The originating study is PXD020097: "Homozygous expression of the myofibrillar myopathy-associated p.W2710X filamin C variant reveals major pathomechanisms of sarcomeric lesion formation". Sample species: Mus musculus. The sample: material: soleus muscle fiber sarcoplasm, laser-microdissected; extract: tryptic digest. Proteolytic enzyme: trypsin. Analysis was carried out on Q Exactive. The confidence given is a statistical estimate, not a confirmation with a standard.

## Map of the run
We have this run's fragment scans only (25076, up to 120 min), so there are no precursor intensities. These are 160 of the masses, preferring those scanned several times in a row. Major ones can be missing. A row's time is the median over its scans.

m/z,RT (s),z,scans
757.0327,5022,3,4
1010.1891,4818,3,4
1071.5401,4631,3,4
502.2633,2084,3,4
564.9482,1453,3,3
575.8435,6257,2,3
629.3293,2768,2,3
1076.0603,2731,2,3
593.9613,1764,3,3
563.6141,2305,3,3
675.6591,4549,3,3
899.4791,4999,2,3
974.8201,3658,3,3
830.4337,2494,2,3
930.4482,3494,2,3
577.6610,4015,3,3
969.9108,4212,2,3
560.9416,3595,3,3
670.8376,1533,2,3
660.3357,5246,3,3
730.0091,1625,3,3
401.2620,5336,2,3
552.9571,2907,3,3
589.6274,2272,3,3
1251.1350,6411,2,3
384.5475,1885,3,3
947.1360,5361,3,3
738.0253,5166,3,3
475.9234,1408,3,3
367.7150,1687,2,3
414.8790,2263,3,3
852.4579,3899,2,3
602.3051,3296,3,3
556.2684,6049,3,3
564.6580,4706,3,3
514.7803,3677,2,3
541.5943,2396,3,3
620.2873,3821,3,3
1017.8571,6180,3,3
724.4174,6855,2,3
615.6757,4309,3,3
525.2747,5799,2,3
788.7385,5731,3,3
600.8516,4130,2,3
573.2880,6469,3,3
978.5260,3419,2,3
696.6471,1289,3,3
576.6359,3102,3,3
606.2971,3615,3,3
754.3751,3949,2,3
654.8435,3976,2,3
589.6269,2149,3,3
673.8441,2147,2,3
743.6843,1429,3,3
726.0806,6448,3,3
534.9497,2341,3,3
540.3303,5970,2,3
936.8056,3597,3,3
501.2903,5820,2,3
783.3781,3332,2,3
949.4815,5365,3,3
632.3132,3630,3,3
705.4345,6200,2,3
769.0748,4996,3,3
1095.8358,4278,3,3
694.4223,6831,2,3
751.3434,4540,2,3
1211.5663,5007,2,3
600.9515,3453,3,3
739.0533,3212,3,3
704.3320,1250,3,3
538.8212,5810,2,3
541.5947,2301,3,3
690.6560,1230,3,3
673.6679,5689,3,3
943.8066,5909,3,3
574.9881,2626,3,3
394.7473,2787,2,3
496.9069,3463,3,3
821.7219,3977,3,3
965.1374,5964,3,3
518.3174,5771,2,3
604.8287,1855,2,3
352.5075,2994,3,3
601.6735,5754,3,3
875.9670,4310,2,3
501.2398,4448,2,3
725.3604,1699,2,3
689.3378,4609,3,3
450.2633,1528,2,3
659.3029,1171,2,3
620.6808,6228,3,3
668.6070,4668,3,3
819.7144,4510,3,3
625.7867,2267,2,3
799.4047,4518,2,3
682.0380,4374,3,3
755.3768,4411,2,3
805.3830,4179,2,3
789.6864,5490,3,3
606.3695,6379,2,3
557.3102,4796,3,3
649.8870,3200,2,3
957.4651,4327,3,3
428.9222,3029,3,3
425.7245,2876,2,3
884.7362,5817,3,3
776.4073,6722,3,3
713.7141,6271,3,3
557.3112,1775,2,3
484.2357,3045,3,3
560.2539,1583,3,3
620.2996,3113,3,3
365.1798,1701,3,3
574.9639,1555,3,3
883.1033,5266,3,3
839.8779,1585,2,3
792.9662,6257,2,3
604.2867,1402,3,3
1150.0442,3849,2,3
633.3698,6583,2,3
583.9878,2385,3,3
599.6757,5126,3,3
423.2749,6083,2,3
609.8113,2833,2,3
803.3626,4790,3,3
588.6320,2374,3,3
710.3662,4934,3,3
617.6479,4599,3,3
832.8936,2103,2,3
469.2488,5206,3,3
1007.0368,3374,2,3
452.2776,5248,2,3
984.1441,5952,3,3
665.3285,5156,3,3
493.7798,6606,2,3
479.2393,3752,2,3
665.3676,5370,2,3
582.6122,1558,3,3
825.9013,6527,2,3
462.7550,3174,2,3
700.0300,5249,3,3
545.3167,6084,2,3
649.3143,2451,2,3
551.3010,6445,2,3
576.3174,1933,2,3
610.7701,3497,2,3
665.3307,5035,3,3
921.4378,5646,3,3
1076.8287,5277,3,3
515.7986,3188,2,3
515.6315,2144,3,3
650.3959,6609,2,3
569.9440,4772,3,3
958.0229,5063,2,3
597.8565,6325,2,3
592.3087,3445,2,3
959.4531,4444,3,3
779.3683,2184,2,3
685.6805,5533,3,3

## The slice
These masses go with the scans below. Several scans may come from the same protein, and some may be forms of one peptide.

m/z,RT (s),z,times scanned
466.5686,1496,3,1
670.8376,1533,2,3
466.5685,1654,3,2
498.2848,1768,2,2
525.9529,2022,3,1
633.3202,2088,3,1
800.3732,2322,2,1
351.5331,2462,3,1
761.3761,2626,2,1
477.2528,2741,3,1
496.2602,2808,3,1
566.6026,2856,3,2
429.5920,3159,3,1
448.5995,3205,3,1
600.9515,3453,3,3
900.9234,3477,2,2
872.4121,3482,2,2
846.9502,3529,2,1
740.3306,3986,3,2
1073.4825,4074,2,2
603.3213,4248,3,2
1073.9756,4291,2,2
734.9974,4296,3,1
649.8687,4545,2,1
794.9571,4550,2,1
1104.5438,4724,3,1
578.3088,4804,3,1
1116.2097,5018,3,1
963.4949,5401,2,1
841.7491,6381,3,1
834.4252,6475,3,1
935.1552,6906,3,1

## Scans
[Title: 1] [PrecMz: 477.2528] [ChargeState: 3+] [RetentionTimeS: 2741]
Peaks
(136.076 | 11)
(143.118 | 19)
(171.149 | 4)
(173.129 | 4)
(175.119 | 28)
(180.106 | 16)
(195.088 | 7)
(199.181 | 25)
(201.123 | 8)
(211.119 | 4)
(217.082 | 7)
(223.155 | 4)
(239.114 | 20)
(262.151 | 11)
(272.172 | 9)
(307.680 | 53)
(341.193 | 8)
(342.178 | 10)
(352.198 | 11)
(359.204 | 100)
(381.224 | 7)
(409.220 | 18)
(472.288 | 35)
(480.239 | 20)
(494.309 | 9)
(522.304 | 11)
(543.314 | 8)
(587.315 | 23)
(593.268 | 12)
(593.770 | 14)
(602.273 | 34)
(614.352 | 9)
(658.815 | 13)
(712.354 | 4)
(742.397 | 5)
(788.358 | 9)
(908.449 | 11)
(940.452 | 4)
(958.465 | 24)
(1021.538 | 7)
Peptide call: GITHIGYTDLPSR (prob. 0.99)
Matched peaks:
136.076 → immonium Y
143.118 → a2
175.119 → y1
180.106 → y3^2
211.119 → internal TH-CO
217.082 → internal TD
239.114 → internal TH
262.151 → y2
341.193 → y3-H2O
342.178 → y3-NH3
352.198 → internal ITH
359.204 → y3
381.224 → a4
409.220 → b4
472.288 → y4
494.309 → a5
522.304 → b5
587.315 → y5
908.449 → y8
940.452 → b9-H2O
958.465 → b9
1021.538 → y9

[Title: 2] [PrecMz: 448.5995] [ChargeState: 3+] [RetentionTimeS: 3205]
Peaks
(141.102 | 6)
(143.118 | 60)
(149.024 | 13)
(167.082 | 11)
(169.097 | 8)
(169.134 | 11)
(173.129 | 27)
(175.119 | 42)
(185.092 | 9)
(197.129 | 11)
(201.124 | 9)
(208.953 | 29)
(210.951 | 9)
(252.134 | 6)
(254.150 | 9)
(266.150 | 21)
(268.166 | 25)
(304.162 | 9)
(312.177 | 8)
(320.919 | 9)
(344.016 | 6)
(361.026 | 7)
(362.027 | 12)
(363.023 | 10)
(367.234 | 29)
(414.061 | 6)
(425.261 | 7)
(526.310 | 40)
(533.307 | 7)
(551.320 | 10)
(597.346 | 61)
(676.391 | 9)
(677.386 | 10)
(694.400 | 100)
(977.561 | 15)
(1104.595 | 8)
Peptide call: [+57.0215]-LPVPSVPATIHR (prob. 0.75)
Matched peaks:
141.102 → internal PA-CO
143.118 → a1
167.082 → internal PS-H2O
169.097 → internal PA
169.134 → internal PV-CO
175.119 → y1
185.092 → internal PS
197.129 → internal PV
268.166 → b2
312.177 → y2
367.234 → b3
425.261 → y3
526.310 → y4
533.307 → b5-H2O
551.320 → b5
597.346 → y5
676.391 → y6-H2O
694.400 → y6
977.561 → y9

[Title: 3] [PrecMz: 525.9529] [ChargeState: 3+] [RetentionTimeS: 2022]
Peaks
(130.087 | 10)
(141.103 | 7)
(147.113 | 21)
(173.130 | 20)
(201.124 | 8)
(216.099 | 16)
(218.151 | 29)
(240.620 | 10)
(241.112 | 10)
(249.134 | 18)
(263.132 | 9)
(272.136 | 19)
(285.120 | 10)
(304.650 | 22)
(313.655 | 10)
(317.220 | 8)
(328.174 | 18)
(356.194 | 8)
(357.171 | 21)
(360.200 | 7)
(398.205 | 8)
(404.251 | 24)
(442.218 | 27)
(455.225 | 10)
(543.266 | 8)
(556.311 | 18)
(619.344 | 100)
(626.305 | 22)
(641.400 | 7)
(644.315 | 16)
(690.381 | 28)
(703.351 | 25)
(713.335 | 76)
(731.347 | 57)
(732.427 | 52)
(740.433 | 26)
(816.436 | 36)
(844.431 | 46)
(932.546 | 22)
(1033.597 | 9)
Peptide call: RGNNTTSLLSQSVAK (prob. 0.99)
Matched peaks:
130.087 → y1-NH3
147.113 → y1
201.124 → y2-NH3
216.099 → internal NT
218.151 → y2
263.132 → b5-H2O^2
272.136 → b5^2
313.655 → b6-H2O^2
317.220 → y3
328.174 → b3
357.171 → b7-H2O^2
404.251 → y4
442.218 → b4
543.266 → b5
619.344 → y6
626.305 → b6-H2O
644.315 → b6
703.351 → a7
713.335 → b7-H2O
731.347 → b7
732.427 → y7
816.436 → a8
844.431 → b8
932.546 → y9
1033.597 → y10

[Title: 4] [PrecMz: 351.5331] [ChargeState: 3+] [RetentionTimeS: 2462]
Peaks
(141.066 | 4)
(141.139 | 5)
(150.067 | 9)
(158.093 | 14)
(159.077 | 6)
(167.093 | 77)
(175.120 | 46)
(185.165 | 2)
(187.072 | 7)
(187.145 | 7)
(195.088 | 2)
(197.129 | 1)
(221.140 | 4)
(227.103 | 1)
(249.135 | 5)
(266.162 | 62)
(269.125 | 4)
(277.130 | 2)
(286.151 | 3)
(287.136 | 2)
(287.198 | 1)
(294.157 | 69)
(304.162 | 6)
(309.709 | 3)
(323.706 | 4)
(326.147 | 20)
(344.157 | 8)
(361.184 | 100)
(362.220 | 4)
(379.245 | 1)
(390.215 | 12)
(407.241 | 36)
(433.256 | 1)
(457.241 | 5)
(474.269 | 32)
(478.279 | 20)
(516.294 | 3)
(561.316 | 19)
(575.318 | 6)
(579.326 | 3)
Peptide call: [+57.0215]-HVLATLGER (prob. 0.65) / H[+57.0215]VLATLGER (prob. 0.20)
Matched peaks for the leading candidate:
158.093 → y1-NH3
159.077 → internal GE-CO
167.093 → a1
175.120 → y1
187.072 → internal GE
195.088 → b1
266.162 → a2
286.151 → y2-H2O
287.136 → y2-NH3
294.157 → b2
304.162 → y2
344.157 → y3-NH3
361.184 → y3
379.245 → a3
407.241 → b3
457.241 → y4-NH3
474.269 → y4
478.279 → b4
561.316 → b5-H2O
575.318 → y5
579.326 → b5

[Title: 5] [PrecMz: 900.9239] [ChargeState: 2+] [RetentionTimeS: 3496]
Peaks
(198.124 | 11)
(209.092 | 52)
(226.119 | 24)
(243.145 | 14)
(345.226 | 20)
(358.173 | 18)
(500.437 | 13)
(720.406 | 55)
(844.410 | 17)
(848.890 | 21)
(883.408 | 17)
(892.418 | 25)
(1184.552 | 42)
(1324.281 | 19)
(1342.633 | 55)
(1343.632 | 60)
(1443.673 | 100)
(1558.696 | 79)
Peptide call: NKDTGTYE[+57.0215]DFVEGLR (prob. 0.25) / NKDTGTYED[+57.0215]FVEGLR (prob. 0.15)
Matched peaks for the leading candidate:
226.119 → b2-NH3
243.145 → b2
345.226 → y3
358.173 → b3
720.406 → y6
892.418 → precursor-NH3^2
1184.552 → y9
1342.633 → y11
1343.632 → y11 isotope
1443.673 → y12
1558.696 → y13

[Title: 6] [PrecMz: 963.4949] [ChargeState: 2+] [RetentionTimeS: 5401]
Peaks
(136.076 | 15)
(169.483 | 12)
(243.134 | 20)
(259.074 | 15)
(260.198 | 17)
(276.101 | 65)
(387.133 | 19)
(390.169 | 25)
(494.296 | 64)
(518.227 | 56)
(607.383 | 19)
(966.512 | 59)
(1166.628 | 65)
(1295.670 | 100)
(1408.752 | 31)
Peptide call: LEM[+15.9949]QIESLTEELAYLK (prob. 0.99)
Matched peaks:
136.076 → immonium Y
243.134 → b2
260.198 → y2
276.101 → internal M[+15.9949]Q
390.169 → b3
494.296 → y4
518.227 → b4
607.383 → y5
966.512 → y8
1166.628 → y10
1295.670 → y11
1408.752 → y12

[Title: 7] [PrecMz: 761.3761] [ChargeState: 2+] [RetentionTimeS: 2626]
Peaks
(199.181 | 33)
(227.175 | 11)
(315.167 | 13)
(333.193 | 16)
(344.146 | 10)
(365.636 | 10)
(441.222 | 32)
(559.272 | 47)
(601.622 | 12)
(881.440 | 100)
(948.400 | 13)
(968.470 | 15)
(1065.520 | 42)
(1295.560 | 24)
Peptide call: ILDDPSPPQPGEEK (prob. 0.90)
Matched peaks:
199.181 → a2
227.175 → b2
344.146 → internal LDD
441.222 → y8^2
559.272 → y5
881.440 → y8
968.470 → y9
1065.520 → y10

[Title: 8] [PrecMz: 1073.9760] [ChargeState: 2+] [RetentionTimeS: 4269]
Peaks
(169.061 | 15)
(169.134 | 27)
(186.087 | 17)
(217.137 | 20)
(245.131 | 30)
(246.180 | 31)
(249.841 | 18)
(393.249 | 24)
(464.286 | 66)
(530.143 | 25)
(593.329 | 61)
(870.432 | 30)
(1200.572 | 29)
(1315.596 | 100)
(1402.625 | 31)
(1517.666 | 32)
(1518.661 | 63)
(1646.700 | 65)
Peptide call: LMAGQEDSN[+0.9840]GC[+57.0215]INYEAFVK (prob. 0.98)
Matched peaks:
186.087 → internal GQ
217.137 → a2
245.131 → b2
246.180 → y2
393.249 → y3
464.286 → y4
593.329 → y5
870.432 → y7
1200.572 → y10
1315.596 → y11
1402.625 → y12
1517.666 → y13
1646.700 → y14

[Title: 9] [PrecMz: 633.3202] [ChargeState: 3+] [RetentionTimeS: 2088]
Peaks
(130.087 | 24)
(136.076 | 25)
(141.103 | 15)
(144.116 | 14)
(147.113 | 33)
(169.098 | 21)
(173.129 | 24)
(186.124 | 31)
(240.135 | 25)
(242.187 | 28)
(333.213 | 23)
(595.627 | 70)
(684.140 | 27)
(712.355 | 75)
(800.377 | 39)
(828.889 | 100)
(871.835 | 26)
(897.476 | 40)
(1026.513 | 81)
Peptide call: LKGTEDEVEK[+57.0215]YSESVK (prob. 0.35)
Matched peaks:
130.087 → y1-NH3
136.076 → immonium Y
141.103 → b3-H2O^2
147.113 → y1
186.124 → internal KG
242.187 → b2
333.213 → y3
595.627 → y15^3
712.355 → y6
800.377 → y13^2
828.889 → y14^2
897.476 → y7
1026.513 → y8

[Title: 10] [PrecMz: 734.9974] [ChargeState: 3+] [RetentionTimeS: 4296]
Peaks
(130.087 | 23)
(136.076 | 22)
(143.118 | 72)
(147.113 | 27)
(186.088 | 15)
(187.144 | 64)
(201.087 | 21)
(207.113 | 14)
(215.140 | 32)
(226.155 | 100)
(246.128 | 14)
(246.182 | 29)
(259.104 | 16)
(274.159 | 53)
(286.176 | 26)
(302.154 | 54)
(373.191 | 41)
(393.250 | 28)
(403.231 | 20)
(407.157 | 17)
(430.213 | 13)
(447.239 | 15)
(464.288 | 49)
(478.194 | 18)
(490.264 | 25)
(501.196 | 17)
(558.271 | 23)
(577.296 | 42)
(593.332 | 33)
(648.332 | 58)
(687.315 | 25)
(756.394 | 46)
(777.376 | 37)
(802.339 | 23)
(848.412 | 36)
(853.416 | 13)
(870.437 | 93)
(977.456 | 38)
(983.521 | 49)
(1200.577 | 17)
Relative to scan 8, the neutral mass is about 56.03 Da heavier. The peaks in common include scan 8's y2, y3, y4, y5, y7 and y10.
Peptide call: [+57.0215]-LMAGQEDSNGC[+57.0215]INYEAFVK (prob. 0.75)
Matched peaks:
130.087 → y1-NH3
136.076 → immonium Y
143.118 → a1
147.113 → y1
186.088 → internal GQ
201.087 → internal EA
246.182 → y2
259.104 → internal SNG
274.159 → a2
302.154 → b2
373.191 → b3
393.250 → y3
407.157 → internal NYE
430.213 → b4
464.288 → y4
478.194 → internal NYEA
558.271 → b5
593.332 → y5
687.315 → b6
756.394 → y6
802.339 → b7
853.416 → y7-NH3
870.437 → y7
983.521 → y8
1200.577 → y10

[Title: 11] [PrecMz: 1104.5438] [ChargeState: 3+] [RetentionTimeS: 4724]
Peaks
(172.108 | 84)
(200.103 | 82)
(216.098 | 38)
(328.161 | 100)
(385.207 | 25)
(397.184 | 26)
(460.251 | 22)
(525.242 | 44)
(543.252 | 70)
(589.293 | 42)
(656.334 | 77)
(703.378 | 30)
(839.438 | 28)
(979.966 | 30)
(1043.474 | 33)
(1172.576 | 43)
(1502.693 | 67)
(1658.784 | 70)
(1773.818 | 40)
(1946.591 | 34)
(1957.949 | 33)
Peptide call: [+57.0215]-AAQSQLSQGDLVVAIDGVNTDTMTHLEAQNK (prob. 0.40)
Matched peaks:
172.108 → a2
200.103 → b2
216.098 → internal QS
328.161 → b3
385.207 → internal GDLV
397.184 → b4-H2O
460.251 → y4
525.242 → b5-H2O
543.252 → b5
589.293 → y5
656.334 → b6
839.438 → y7
1043.474 → b10
1172.576 → y10
1502.693 → y13
1658.784 → y15
1773.818 → y16
1957.949 → y18

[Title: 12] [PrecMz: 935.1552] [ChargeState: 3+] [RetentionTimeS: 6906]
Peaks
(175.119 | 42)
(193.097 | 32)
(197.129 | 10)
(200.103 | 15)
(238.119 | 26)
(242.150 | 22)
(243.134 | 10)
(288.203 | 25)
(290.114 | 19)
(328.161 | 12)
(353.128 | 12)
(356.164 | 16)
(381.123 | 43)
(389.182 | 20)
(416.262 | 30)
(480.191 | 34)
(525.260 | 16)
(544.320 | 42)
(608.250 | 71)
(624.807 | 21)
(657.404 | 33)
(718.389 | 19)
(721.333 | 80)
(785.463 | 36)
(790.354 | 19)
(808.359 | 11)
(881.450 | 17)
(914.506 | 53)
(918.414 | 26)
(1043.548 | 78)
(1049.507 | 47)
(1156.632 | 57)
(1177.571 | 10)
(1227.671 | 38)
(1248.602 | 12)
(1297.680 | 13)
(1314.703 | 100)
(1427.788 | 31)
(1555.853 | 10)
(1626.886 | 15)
Peptide call: [+57.0215]-YC[+57.0215]VQLSQIQAQISALEEQLQQIR (prob. 0.80)
Matched peaks:
175.119 → y1
193.097 → a1
200.103 → internal QA
242.150 → internal QL
243.134 → internal LE
288.203 → y2
328.161 → internal QAQ
353.128 → a2
381.123 → b2
416.262 → y3
480.191 → b3
544.320 → y4
608.250 → b4
657.404 → y5
721.333 → b5
785.463 → y6
790.354 → b6-H2O
808.359 → b6
914.506 → y7
918.414 → b7-H2O
1043.548 → y8
1049.507 → b8
1156.632 → y9
1177.571 → b9
1227.671 → y10
1248.602 → b10
1297.680 → y11-NH3
1314.703 → y11
1427.788 → y12
1555.853 → y13
1626.886 → y14

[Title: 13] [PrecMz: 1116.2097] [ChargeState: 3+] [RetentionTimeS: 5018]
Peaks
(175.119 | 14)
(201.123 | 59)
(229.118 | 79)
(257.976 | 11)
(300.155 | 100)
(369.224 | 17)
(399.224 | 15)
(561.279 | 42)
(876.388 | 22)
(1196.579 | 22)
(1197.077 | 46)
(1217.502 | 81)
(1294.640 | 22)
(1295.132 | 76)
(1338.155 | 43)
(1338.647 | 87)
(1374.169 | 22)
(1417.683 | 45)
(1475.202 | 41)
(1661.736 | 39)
Peptide call: no confident match

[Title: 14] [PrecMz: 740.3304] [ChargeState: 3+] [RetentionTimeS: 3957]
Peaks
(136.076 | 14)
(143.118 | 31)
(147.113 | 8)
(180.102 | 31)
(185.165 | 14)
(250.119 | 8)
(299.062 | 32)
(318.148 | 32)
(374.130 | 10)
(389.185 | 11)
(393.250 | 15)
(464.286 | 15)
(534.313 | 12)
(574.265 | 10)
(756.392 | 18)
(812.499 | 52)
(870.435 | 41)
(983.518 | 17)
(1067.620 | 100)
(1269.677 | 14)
Relative to scan 8, the neutral mass is about 72.03 Da heavier. The peaks in common include scan 8's y3, y4 and y7.
Peptide call: [+57.0215]-LM[+15.9949]AGQEDSNGC[+57.0215]INYEAFVK (prob. 0.85)
Matched peaks:
136.076 → immonium Y
143.118 → a1
147.113 → y1
318.148 → b2
374.130 → internal DSNG
389.185 → b3
393.250 → y3
464.286 → y4
574.265 → b5
756.392 → y6
870.435 → y7
983.518 → y8

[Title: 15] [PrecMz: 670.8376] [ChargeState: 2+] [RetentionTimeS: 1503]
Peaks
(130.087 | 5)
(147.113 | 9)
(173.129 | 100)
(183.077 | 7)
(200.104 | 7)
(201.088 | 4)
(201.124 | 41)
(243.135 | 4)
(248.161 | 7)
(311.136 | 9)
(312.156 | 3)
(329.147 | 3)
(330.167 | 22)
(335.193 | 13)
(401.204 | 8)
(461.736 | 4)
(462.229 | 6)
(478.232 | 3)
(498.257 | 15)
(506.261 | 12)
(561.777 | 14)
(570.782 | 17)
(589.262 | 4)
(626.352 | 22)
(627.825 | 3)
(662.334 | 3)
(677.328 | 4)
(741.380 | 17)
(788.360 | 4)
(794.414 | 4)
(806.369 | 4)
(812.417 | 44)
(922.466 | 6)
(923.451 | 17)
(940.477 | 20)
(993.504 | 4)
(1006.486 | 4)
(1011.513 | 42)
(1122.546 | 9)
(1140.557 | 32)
Peptide call: SLEAQADKYSTK (prob. 0.99)
Matched peaks:
130.087 → y1-NH3
147.113 → y1
173.129 → a2
183.077 → internal EA-H2O
200.104 → internal AQ
201.088 → internal EA
201.124 → b2
243.135 → internal LE
248.161 → y2
311.136 → internal EAQ-H2O
312.156 → b3-H2O
329.147 → internal EAQ
330.167 → b3
335.193 → y3
401.204 → b4
461.736 → y8-H2O^2
462.229 → y8-NH3^2
478.232 → internal ADKY
498.257 → y4
506.261 → y9^2
561.777 → y10-H2O^2
570.782 → y10^2
626.352 → y5
741.380 → y6
794.414 → y7-H2O
812.417 → y7
922.466 → y8-H2O
923.451 → y8-NH3
940.477 → y8
993.504 → y9-H2O
1006.486 → b9
1011.513 → y9
1122.546 → y10-H2O
1140.557 → y10

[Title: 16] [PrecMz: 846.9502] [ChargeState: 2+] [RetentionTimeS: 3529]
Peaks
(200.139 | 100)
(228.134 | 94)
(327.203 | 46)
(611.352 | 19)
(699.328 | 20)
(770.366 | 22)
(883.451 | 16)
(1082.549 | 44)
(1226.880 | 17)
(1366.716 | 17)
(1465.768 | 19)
Peptide call: [+57.0215]-AVVVNAAQLASYSQSK (prob. 0.40)
Matched peaks:
200.139 → a2
228.134 → b2
327.203 → b3
611.352 → b6
699.328 → y6
770.366 → y7
883.451 → y8
1082.549 → y10
1465.768 → y14

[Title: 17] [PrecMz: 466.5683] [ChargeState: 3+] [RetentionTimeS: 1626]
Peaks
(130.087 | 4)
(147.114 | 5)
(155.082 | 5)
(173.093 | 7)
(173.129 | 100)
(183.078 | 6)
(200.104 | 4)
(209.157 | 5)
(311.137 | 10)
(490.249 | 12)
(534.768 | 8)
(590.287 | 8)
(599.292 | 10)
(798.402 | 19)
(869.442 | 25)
Peptide call: SLEAQADK[+57.0215]YSTK (prob. 0.25) / SLEAQAD[+57.0215]KYSTK (prob. 0.15)
Matched peaks for the leading candidate:
130.087 → y1-NH3
147.114 → y1
173.129 → a2
200.104 → internal AQ
490.249 → y8-H2O^2
534.768 → y9^2
590.287 → y10-H2O^2
599.292 → y10^2
798.402 → y6
869.442 → y7

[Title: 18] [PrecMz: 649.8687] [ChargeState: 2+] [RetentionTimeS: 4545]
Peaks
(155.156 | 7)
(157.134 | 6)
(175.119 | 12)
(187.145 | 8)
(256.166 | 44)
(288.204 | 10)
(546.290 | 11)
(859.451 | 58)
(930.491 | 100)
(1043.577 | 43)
Peptide call: AALLAAELEELR (prob. 0.99)
Matched peaks:
175.119 → y1
256.166 → b3
288.204 → y2
546.290 → y4
859.451 → y7
930.491 → y8
1043.577 → y9

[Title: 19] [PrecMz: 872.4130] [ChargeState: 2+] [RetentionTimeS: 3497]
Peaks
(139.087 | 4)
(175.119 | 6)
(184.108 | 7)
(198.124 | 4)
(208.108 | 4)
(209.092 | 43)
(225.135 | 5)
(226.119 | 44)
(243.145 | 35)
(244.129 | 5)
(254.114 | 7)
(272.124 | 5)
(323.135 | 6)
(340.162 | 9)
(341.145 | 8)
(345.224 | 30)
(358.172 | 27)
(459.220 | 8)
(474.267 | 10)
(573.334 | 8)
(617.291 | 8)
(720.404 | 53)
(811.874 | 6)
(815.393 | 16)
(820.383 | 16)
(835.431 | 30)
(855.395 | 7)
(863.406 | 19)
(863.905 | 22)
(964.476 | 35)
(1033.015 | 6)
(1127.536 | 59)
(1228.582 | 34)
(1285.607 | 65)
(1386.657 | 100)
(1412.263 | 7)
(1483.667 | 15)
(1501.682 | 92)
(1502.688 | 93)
Peptide call: NKDTGTYEDFVEGLR (prob. 0.99)
Matched peaks:
175.119 → y1
225.135 → b2-H2O
226.119 → b2-NH3
243.145 → b2
244.129 → internal KD
340.162 → b3-H2O
341.145 → b3-NH3
345.224 → y3
358.172 → b3
459.220 → b4
474.267 → y4
573.334 → y5
617.291 → b6
720.404 → y6
815.393 → y14^2
835.431 → y7
863.406 → precursor-H2O^2
863.905 → precursor-NH3^2
964.476 → y8
1127.536 → y9
1228.582 → y10
1285.607 → y11
1386.657 → y12
1483.667 → y13-H2O
1501.682 → y13
1502.688 → y13 isotope

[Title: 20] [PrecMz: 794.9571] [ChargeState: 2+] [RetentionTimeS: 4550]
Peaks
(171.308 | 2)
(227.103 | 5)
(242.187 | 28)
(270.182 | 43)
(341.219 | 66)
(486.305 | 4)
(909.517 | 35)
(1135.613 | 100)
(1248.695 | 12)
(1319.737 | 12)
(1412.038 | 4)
Peptide call: IVGALLHFGNMK[+14.0157]FK (prob. 0.30)
Matched peaks:
242.187 → a3
270.182 → b3
341.219 → b4
1135.613 → y9
1248.695 → y10
1319.737 → y11

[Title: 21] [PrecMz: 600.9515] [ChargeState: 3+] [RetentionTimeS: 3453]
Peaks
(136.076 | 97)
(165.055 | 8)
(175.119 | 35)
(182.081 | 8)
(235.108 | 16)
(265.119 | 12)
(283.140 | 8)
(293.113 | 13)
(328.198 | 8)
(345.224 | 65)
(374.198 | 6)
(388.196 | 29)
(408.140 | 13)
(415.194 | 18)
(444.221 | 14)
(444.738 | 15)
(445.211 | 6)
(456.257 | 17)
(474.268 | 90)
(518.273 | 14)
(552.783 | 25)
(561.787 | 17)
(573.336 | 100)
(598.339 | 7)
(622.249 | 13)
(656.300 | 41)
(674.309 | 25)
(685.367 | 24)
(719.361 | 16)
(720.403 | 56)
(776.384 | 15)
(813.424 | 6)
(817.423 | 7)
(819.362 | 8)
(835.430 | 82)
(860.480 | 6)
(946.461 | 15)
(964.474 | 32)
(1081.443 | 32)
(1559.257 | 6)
Against scan 19, this peptide measures about 57.02 Da heavier. Recurring here: scan 19's y1, y3, y4, y5, y6, y7 and y8. Shifted by that mass: that scan's b3 to 415.194, b6 to 674.309.
Peptide call: [+57.0215]-NKDTGTYEDFVEGLR (prob. 0.70)
Matched peaks:
136.076 → immonium Y
175.119 → y1
265.119 → internal TY
283.140 → b2-NH3
293.113 → internal YE
328.198 → y3-NH3
345.224 → y3
408.140 → internal YED
415.194 → b3
456.257 → y4-H2O
474.268 → y4
573.336 → y5
656.300 → b6-H2O
674.309 → b6
720.403 → y6
817.423 → y7-H2O
819.362 → b7-H2O
835.430 → y7
946.461 → y8-H2O
964.474 → y8
1081.443 → b9

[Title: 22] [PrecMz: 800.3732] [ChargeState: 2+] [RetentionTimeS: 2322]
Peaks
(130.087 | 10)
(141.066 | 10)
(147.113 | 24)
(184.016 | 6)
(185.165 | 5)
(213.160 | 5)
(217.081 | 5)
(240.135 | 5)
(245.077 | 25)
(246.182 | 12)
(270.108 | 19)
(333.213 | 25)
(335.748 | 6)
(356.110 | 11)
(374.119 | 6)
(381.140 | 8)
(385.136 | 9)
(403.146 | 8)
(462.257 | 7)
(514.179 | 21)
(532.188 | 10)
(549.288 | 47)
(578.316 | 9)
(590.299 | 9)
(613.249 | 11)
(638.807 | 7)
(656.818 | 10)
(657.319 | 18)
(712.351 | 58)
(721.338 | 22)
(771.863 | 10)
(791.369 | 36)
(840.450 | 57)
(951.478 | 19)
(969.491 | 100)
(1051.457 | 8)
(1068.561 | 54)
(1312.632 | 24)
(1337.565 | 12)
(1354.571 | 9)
Peptide call: GTEDEVEKYSESVK (prob. 0.99)
Matched peaks:
130.087 → y1-NH3
141.066 → b2-H2O
147.113 → y1
217.081 → internal SE
245.077 → internal ED
246.182 → y2
270.108 → b3-H2O
333.213 → y3
356.110 → internal EDE-H2O
374.119 → internal EDE
385.136 → b4-H2O
403.146 → b4
462.257 → y4
514.179 → b5-H2O
532.188 → b5
549.288 → y5
590.299 → y10-H2O^2
613.249 → b6-H2O
656.818 → y11^2
712.351 → y6
721.338 → y12^2
771.863 → y13^2
791.369 → precursor-H2O^2
840.450 → y7
951.478 → y8-H2O
969.491 → y8
1051.457 → b9
1068.561 → y9
1312.632 → y11
1354.571 → b12

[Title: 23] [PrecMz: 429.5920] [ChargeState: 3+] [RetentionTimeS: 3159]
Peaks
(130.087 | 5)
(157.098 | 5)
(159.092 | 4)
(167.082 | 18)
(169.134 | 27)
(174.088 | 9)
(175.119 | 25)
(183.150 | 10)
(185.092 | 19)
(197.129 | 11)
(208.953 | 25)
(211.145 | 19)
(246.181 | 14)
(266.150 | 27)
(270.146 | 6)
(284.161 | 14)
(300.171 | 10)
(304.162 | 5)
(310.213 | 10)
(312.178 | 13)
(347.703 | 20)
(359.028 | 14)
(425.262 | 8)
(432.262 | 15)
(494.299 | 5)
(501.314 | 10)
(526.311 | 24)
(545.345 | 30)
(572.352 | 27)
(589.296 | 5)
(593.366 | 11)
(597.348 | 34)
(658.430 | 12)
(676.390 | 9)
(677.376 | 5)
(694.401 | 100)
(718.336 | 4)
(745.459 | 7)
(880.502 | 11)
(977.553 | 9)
Peptide call: LPVPSVPATIHR (prob. 0.99)
Matched peaks:
157.098 → internal PS-CO
167.082 → internal PS-H2O
169.134 → internal PV-CO
175.119 → y1
183.150 → a2
185.092 → internal PS
197.129 → internal PV
211.145 → b2
266.150 → internal VPS-H2O
270.146 → internal PAT
284.161 → internal VPS
310.213 → b3
312.178 → y2
347.703 → y6^2
425.262 → y3
494.299 → b5
526.311 → y4
593.366 → b6
597.348 → y5
676.390 → y6-H2O
677.376 → y6-NH3
694.401 → y6
880.502 → y8
977.553 → y9

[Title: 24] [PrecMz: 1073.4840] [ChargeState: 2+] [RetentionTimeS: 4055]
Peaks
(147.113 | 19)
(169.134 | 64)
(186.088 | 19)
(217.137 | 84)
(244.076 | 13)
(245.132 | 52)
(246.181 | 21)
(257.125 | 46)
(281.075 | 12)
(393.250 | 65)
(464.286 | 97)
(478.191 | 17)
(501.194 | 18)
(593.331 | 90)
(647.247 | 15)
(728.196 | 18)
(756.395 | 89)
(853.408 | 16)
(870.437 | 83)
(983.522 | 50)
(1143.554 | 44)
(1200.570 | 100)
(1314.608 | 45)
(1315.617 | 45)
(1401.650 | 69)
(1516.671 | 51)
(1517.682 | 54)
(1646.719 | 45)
Compared with scan 8, this peptide measures about 0.98 Da lighter. Shared peaks include scan 8's b2, y2, y3, y4, y5, y7 and y10. Moved by the same mass: that scan's y11 to 1314.608, y12 to 1401.650, y13 to 1516.671.
Peptide call: LMAGQEDSNGC[+57.0215]INYEAFVK (prob. 0.99)
Matched peaks:
147.113 → y1
186.088 → internal GQ
217.137 → a2
245.132 → b2
246.181 → y2
257.125 → internal AGQ
393.250 → y3
464.286 → y4
478.191 → internal NYEA
593.331 → y5
756.395 → y6
853.408 → y7-NH3
870.437 → y7
983.522 → y8
1143.554 → y9
1200.570 → y10
1314.608 → y11
1315.617 → y11 isotope
1401.650 → y12
1516.671 → y13
1517.682 → y13 isotope

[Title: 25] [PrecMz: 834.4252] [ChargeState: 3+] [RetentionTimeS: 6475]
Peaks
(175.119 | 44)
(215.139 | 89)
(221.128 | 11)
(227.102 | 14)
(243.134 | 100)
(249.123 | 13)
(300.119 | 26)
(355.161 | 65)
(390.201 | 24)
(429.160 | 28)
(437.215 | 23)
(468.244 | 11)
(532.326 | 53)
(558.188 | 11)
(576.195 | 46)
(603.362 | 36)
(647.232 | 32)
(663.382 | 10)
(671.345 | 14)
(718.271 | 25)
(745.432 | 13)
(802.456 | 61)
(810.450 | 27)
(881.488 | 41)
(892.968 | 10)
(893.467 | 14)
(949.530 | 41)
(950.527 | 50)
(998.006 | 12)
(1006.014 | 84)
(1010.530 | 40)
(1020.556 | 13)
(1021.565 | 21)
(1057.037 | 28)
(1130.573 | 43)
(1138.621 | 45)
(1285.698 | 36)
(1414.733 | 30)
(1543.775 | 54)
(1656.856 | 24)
Peptide call: IEFTPEQIEEFKEAFLLFDR (prob. 0.99)
Matched peaks:
175.119 → y1
215.139 → a2
221.128 → internal FT-CO
227.102 → internal PE
243.134 → b2
249.123 → internal FT
355.161 → internal PEQ
390.201 → b3
437.215 → y3
468.244 → internal PEQI
663.382 → y5
810.450 → y6
881.488 → y7
892.968 → y14^2
893.467 → y14^2 isotope
1006.014 → y16^2
1010.530 → y8
1138.621 → y9
1285.698 → y10
1414.733 → y11
1543.775 → y12
1656.856 → y13

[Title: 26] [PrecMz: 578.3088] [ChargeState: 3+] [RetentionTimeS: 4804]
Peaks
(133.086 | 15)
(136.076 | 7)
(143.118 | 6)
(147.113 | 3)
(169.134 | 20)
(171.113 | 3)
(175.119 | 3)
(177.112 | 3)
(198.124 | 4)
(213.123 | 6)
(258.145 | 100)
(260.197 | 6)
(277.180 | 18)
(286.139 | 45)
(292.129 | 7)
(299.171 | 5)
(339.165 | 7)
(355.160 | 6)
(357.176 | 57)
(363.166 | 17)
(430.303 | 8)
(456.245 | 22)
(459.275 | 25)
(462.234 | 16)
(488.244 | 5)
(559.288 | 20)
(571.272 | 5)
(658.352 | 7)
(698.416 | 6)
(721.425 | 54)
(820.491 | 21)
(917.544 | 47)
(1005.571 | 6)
Peptide call: [+57.0215]-DLAVDSASPVYQAVIK (prob. 0.70)
Matched peaks:
136.076 → immonium Y
143.118 → internal AV-CO
147.113 → y1
171.113 → internal AV
258.145 → a2
260.197 → y2
286.139 → b2
292.129 → internal YQ
299.171 → internal QAV
339.165 → b3-H2O
357.176 → b3
363.166 → internal YQA
430.303 → y4
456.245 → b4
459.275 → y8^2
462.234 → internal VYQA
559.288 → internal PVYQA
571.272 → b5
658.352 → internal PVYQAV
721.425 → y6
820.491 → y7
917.544 → y8

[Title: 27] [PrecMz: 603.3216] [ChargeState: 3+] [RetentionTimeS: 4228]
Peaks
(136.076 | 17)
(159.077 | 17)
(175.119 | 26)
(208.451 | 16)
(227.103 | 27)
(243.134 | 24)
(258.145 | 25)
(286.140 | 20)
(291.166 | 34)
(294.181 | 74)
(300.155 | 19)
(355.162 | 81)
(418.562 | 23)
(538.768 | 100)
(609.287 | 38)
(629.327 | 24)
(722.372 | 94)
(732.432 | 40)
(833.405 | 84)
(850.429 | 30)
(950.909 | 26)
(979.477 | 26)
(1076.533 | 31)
Peptide call: IKIEFTPEQIEE[+57.0215]FK (prob. 0.20) / IKIEFTPEQIE[+57.0215]EFK (prob. 0.20)
Matched peaks for the leading candidate:
227.103 → internal PE
243.134 → internal IE
294.181 → y2
355.162 → internal PEQ
538.768 → y8^2
609.287 → y4
722.372 → y5
732.432 → b6
833.405 → y6-NH3
850.429 → y6
979.477 → y7
1076.533 → y8

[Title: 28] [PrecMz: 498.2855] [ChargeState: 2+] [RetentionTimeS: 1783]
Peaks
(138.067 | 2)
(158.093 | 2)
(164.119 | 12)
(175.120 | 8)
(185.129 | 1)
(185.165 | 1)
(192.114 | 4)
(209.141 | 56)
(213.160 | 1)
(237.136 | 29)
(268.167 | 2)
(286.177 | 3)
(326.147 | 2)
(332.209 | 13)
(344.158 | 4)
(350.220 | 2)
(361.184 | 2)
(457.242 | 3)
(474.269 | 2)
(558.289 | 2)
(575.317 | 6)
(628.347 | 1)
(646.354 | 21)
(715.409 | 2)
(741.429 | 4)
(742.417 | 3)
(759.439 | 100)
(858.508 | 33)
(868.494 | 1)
Peptide call: HVLATLGER (prob. 0.99)
Matched peaks:
158.093 → y1-NH3
175.120 → y1
185.129 → internal LA
185.165 → internal VL-CO
209.141 → a2
213.160 → internal VL
237.136 → b2
268.167 → internal LAT-H2O
286.177 → internal LAT
332.209 → b3-H2O
344.158 → y3-NH3
350.220 → b3
361.184 → y3
457.242 → y4-NH3
474.269 → y4
558.289 → y5-NH3
575.317 → y5
628.347 → y6-H2O
646.354 → y6
741.429 → y7-H2O
742.417 → y7-NH3
759.439 → y7
858.508 → y8

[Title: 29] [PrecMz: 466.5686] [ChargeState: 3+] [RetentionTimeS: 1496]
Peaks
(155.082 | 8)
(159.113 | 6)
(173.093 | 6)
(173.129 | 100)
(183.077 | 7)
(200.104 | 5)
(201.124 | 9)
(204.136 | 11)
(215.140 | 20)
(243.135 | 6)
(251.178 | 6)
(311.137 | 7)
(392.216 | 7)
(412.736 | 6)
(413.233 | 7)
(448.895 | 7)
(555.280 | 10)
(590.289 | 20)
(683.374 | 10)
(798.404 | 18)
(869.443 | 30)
Peptide call: no confident match

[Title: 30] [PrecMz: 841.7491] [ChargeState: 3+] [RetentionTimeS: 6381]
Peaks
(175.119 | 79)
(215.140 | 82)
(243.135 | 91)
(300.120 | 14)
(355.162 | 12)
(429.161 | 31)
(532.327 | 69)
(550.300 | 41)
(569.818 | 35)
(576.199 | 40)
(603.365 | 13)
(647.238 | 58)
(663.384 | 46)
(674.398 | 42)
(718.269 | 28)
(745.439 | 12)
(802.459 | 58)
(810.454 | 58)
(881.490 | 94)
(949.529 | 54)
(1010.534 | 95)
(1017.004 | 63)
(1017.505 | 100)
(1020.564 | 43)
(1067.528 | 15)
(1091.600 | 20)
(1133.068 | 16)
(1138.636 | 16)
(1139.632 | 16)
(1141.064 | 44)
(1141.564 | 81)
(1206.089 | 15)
Compared with scan 25, this peptide measures about 21.97 Da heavier. Recurring here: scan 25's b2, y1, y5, y6, y7, y8 and y9. Shifted by that mass, divided by the ion's charge: scan 25's y16^2 to 1017.004.
Peptide call: IEFTPEQIEEFKEAFLLFDR plus a sodium ion in place of a proton (+21.982 Da), site not determined (prob. 0.90)
Matched peaks:
175.119 → y1
215.140 → a2
243.135 → b2
550.300 → y4
569.818 → y9^2
663.384 → y5
810.454 → y6
881.490 → y7
1010.534 → y8
1017.004 → y16^2
1017.505 → y16^2 isotope
1067.528 → y17^2
1138.636 → y9
1139.632 → y9 isotope
1141.064 → y18^2
1141.564 → y18^2 isotope

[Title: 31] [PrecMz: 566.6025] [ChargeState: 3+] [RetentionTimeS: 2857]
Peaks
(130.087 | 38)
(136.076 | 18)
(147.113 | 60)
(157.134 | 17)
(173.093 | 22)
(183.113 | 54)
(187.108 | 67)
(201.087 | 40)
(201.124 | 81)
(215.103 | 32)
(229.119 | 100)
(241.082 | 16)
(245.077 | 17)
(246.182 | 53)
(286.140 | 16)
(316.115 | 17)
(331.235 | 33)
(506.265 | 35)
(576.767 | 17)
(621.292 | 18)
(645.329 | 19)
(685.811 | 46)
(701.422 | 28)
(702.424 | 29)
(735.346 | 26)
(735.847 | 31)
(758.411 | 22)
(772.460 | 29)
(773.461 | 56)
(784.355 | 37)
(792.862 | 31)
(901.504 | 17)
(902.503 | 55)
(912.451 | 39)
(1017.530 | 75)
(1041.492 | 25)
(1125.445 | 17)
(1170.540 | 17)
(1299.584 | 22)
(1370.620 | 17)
Peptide call: IDVAEEEKYDMEVK (prob. 0.99)
Matched peaks:
130.087 → y1-NH3
136.076 → immonium Y
147.113 → y1
173.093 → internal AE-CO
187.108 → internal DV-CO
201.087 → internal AE
201.124 → a2
215.103 → internal DV
229.119 → b2
246.182 → y2
286.140 → internal DVA
506.265 → y4
576.767 → y9-H2O^2
621.292 → y5
685.811 → y11^2
735.346 → y12^2
735.847 → y12^2 isotope
784.355 → y6
792.862 → y13^2
912.451 → y7
1041.492 → y8
1170.540 → y9
1299.584 → y10
1370.620 → y11
Further peaks fit a co-eluting peptide: LDEAEQLALK, 2+, precursor 565.31. Ions: y3 331.235, y6 701.422, y7 772.460, y8 901.504

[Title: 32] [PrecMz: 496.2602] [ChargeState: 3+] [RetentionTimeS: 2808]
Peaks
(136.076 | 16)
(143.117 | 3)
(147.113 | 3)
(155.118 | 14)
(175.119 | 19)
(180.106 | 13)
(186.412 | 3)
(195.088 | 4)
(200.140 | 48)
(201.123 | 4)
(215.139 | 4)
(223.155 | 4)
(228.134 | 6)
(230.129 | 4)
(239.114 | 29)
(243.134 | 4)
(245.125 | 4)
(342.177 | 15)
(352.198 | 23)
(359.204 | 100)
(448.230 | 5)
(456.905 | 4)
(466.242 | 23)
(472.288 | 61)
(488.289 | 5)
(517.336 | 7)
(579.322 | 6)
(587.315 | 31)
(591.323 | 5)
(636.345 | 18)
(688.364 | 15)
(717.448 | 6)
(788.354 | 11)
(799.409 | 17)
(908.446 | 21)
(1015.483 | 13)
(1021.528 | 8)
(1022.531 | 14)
Compared with scan 1, this peptide measures about 57.02 Da heavier. Recurring here: that scan's y1, y3, y3^2, y4, y5, y8 and y9. Shifted by that mass: that scan's b4 to 466.242, b5 to 579.322, b9 to 1015.483.
Peptide call: [+57.0215]-GITHIGYTDLPSR (prob. 0.70)
Matched peaks:
136.076 → immonium Y
175.119 → y1
180.106 → y3^2
200.140 → a2
215.139 → internal IT
228.134 → b2
239.114 → internal TH
245.125 → y2-NH3
342.177 → y3-NH3
352.198 → internal ITH
359.204 → y3
448.230 → b4-H2O
466.242 → b4
472.288 → y4
579.322 → b5
587.315 → y5
636.345 → b6
688.364 → y6
799.409 → b7
908.446 → y8
1015.483 → b9
1021.528 → y9

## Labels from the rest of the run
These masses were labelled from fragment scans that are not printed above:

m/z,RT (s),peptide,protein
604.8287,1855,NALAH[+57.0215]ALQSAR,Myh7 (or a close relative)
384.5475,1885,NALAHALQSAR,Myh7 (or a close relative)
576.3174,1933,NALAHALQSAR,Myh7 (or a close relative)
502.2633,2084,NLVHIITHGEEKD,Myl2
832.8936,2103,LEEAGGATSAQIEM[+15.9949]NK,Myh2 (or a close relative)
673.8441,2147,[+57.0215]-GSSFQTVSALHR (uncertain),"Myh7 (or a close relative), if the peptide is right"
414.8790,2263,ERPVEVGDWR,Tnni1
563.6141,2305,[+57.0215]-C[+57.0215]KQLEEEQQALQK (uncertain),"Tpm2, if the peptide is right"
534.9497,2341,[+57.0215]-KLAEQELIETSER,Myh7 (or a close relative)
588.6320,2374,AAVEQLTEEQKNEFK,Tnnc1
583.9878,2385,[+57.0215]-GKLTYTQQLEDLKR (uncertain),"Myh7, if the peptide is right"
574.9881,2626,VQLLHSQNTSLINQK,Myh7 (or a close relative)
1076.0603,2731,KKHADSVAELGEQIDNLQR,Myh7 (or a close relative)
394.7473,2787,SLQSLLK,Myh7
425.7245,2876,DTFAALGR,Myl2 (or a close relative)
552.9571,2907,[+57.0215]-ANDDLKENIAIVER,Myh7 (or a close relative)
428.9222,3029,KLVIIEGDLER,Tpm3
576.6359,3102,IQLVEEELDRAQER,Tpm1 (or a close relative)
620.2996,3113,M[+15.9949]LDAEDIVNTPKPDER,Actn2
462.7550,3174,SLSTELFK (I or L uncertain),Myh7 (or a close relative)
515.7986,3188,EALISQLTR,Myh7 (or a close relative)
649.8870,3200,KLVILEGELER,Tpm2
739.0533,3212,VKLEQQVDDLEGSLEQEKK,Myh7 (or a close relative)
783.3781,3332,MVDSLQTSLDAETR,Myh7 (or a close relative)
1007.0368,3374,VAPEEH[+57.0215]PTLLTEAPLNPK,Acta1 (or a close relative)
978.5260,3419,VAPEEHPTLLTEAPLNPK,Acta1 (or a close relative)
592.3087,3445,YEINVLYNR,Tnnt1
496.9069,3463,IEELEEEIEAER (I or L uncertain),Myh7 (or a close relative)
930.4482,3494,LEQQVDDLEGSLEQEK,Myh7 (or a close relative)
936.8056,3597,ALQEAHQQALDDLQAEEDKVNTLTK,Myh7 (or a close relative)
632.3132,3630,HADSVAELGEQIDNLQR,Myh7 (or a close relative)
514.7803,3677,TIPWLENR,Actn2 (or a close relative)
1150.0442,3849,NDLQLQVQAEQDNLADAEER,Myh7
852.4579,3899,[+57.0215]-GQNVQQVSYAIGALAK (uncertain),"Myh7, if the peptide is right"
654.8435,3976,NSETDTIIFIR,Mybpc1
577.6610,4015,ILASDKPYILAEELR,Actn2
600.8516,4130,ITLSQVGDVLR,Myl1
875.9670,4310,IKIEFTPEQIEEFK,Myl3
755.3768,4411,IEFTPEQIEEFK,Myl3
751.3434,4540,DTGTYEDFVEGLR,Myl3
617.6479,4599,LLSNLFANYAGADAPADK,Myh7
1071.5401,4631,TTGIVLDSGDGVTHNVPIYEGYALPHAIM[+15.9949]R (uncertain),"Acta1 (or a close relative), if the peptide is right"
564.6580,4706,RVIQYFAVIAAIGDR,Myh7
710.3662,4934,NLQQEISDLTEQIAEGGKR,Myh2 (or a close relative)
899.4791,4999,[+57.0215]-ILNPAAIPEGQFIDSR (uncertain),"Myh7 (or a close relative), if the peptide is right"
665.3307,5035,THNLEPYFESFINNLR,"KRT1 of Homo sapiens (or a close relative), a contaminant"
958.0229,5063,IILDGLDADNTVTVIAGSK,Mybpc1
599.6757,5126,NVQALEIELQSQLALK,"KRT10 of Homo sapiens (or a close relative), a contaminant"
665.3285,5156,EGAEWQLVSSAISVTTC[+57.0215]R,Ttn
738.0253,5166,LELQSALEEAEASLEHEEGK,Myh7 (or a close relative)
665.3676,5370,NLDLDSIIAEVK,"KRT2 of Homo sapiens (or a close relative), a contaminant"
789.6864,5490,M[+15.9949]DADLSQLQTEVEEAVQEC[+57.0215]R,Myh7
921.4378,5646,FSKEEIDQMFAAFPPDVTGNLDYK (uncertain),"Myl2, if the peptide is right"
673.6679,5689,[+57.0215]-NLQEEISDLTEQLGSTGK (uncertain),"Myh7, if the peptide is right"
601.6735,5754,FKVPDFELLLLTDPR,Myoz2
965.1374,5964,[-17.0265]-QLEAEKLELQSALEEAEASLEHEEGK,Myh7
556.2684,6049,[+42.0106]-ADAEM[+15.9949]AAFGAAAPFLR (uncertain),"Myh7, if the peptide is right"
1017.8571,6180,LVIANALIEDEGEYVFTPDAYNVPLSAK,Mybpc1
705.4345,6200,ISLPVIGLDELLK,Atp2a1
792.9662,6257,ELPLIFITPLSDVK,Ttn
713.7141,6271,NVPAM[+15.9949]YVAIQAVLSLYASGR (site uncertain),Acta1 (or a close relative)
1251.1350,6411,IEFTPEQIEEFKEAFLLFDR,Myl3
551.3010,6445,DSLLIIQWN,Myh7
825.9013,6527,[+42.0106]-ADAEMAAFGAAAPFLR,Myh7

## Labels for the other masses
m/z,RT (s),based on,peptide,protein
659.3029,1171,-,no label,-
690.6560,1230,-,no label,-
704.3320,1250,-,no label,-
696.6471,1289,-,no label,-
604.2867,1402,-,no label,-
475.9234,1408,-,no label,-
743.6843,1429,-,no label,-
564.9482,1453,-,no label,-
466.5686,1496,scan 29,no label,-
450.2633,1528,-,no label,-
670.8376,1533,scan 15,SLEAQADKYSTK,Tpm2
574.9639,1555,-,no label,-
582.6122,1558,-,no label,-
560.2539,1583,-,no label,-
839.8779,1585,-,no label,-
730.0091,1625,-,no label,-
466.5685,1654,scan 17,SLEAQADK[+57.0215]YSTK (only a guess),"Tpm2, if the peptide is right"
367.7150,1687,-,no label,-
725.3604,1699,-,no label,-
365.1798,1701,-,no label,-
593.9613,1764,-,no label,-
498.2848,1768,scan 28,HVLATLGER,Myl3
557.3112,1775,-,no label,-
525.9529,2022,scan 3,RGNNTTSLLSQSVAK,Uqcrc2
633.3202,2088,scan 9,LKGTEDEVEK[+57.0215]YSESVK (only a guess),"Tpm2, if the peptide is right"
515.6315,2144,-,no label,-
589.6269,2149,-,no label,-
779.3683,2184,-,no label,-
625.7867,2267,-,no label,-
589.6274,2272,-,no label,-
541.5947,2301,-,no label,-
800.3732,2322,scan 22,GTEDEVEKYSESVK,Tpm2
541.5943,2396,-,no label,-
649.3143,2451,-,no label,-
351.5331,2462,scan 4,[+57.0215]-HVLATLGER (site uncertain),Myl3
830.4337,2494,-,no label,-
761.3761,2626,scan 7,ILDDPSPPQPGEEK,Cpt1b
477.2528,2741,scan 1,GITHIGYTDLPSR,Nnt
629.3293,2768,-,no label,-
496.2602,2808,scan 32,[+57.0215]-GITHIGYTDLPSR (uncertain),"Nnt, if the peptide is right"
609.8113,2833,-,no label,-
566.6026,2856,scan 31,IDVAEEEKYDMEVK,Tnni2
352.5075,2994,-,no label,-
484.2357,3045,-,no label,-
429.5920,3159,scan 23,LPVPSVPATIHR,Cpt1b
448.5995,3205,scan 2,[+57.0215]-LPVPSVPATIHR (uncertain),"Cpt1b, if the peptide is right"
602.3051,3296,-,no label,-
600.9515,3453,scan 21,[+57.0215]-NKDTGTYEDFVEGLR (uncertain),"Myl3, if the peptide is right"
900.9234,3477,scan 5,NKDTGTYE[+57.0215]DFVEGLR (only a guess),"Myl3, if the peptide is right"
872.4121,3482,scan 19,NKDTGTYEDFVEGLR,Myl3
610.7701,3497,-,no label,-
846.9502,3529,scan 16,[+57.0215]-AVVVNAAQLASYSQSK (only a guess),"Slc25a11, if the peptide is right"
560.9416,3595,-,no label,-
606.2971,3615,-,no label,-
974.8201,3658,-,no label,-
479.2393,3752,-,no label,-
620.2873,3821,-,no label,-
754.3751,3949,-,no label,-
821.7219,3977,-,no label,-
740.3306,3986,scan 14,[+57.0215]-LM[+15.9949]AGQEDSNGC[+57.0215]INYEAFVK,Myl3
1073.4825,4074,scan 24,LMAGQEDSNGC[+57.0215]INYEAFVK,Myl3
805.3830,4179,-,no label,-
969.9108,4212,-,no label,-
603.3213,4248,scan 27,IKIEFTPEQIEE[+57.0215]FK (only a guess),"Myl3, if the peptide is right"
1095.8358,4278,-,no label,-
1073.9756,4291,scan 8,LMAGQEDSN[+0.9840]GC[+57.0215]INYEAFVK,Myl3
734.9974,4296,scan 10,[+57.0215]-LMAGQEDSNGC[+57.0215]INYEAFVK (uncertain),"Myl3, if the peptide is right"
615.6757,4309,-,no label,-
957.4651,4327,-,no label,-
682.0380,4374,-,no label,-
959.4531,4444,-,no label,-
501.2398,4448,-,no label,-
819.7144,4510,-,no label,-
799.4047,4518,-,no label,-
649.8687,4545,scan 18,AALLAAELEELR,Myh7b
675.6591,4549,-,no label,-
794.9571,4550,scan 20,IVGALLHFGNMK[+14.0157]FK (only a guess),"Myh7b, if the peptide is right"
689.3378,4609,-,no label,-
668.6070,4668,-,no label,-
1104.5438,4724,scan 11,[+57.0215]-AAQSQLSQGDLVVAIDGVNTDTMTHLEAQNK (only a guess),"Ldb3, if the peptide is right"
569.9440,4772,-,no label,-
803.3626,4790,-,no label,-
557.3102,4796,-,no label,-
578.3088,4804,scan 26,[+57.0215]-DLAVDSASPVYQAVIK (uncertain),"Ldb3, if the peptide is right"
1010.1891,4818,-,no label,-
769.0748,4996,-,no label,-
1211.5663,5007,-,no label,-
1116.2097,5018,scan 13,no label,-
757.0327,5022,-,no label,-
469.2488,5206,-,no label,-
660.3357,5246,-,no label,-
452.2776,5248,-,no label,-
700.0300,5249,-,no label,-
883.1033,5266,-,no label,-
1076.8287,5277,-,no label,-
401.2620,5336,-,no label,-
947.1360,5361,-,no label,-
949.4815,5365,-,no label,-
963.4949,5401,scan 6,LEM[+15.9949]QIESLTEELAYLK,"KRT10 of Homo sapiens (or a close relative), a contaminant"
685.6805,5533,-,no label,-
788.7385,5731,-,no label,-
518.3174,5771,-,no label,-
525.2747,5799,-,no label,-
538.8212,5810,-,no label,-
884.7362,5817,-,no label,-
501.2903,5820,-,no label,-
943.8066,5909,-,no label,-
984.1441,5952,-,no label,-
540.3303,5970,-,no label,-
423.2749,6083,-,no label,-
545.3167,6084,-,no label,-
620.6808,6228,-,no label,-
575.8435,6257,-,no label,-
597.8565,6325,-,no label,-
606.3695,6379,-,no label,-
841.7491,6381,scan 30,IEFTPEQIEEFKEAFLLFDR + a sodium ion in place of a proton (+21.982 Da) (site open),Myl3
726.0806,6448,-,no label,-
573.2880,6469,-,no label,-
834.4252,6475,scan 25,IEFTPEQIEEFKEAFLLFDR,Myl3
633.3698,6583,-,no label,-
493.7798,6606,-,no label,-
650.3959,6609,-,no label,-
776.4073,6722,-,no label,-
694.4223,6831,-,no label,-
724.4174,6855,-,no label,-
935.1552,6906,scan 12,[+57.0215]-YC[+57.0215]VQLSQIQAQISALEEQLQQIR (uncertain),"KRT10 of Homo sapiens (or a close relative), a contaminant, if the peptide is right"

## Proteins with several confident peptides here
- Scans 4, 8, 14, 19, 24, 25, 28 and 30: 4 peptides of Myosin light chain 3 (Myl3, P09542). These scans cover residues 53-72, 133-147, 164-172 and 181-199 of its 204 residues. Scans 5, 10, 21 and 27 may belong here too.
- Scans 7 and 23: 2 peptides of Carnitine O-palmitoyltransferase 1, muscle isoform (Cpt1b, Q924X2). These scans cover residues 176-187 and 367-380 of its 772 residues. Scan 2 may belong here too.
- Scans 15 and 22: 2 peptides of Tropomyosin beta chain (Tpm2, P58774). These scans cover residues 52-65 and 206-217 of its 284 residues. Scans 9 and 17 may belong here too.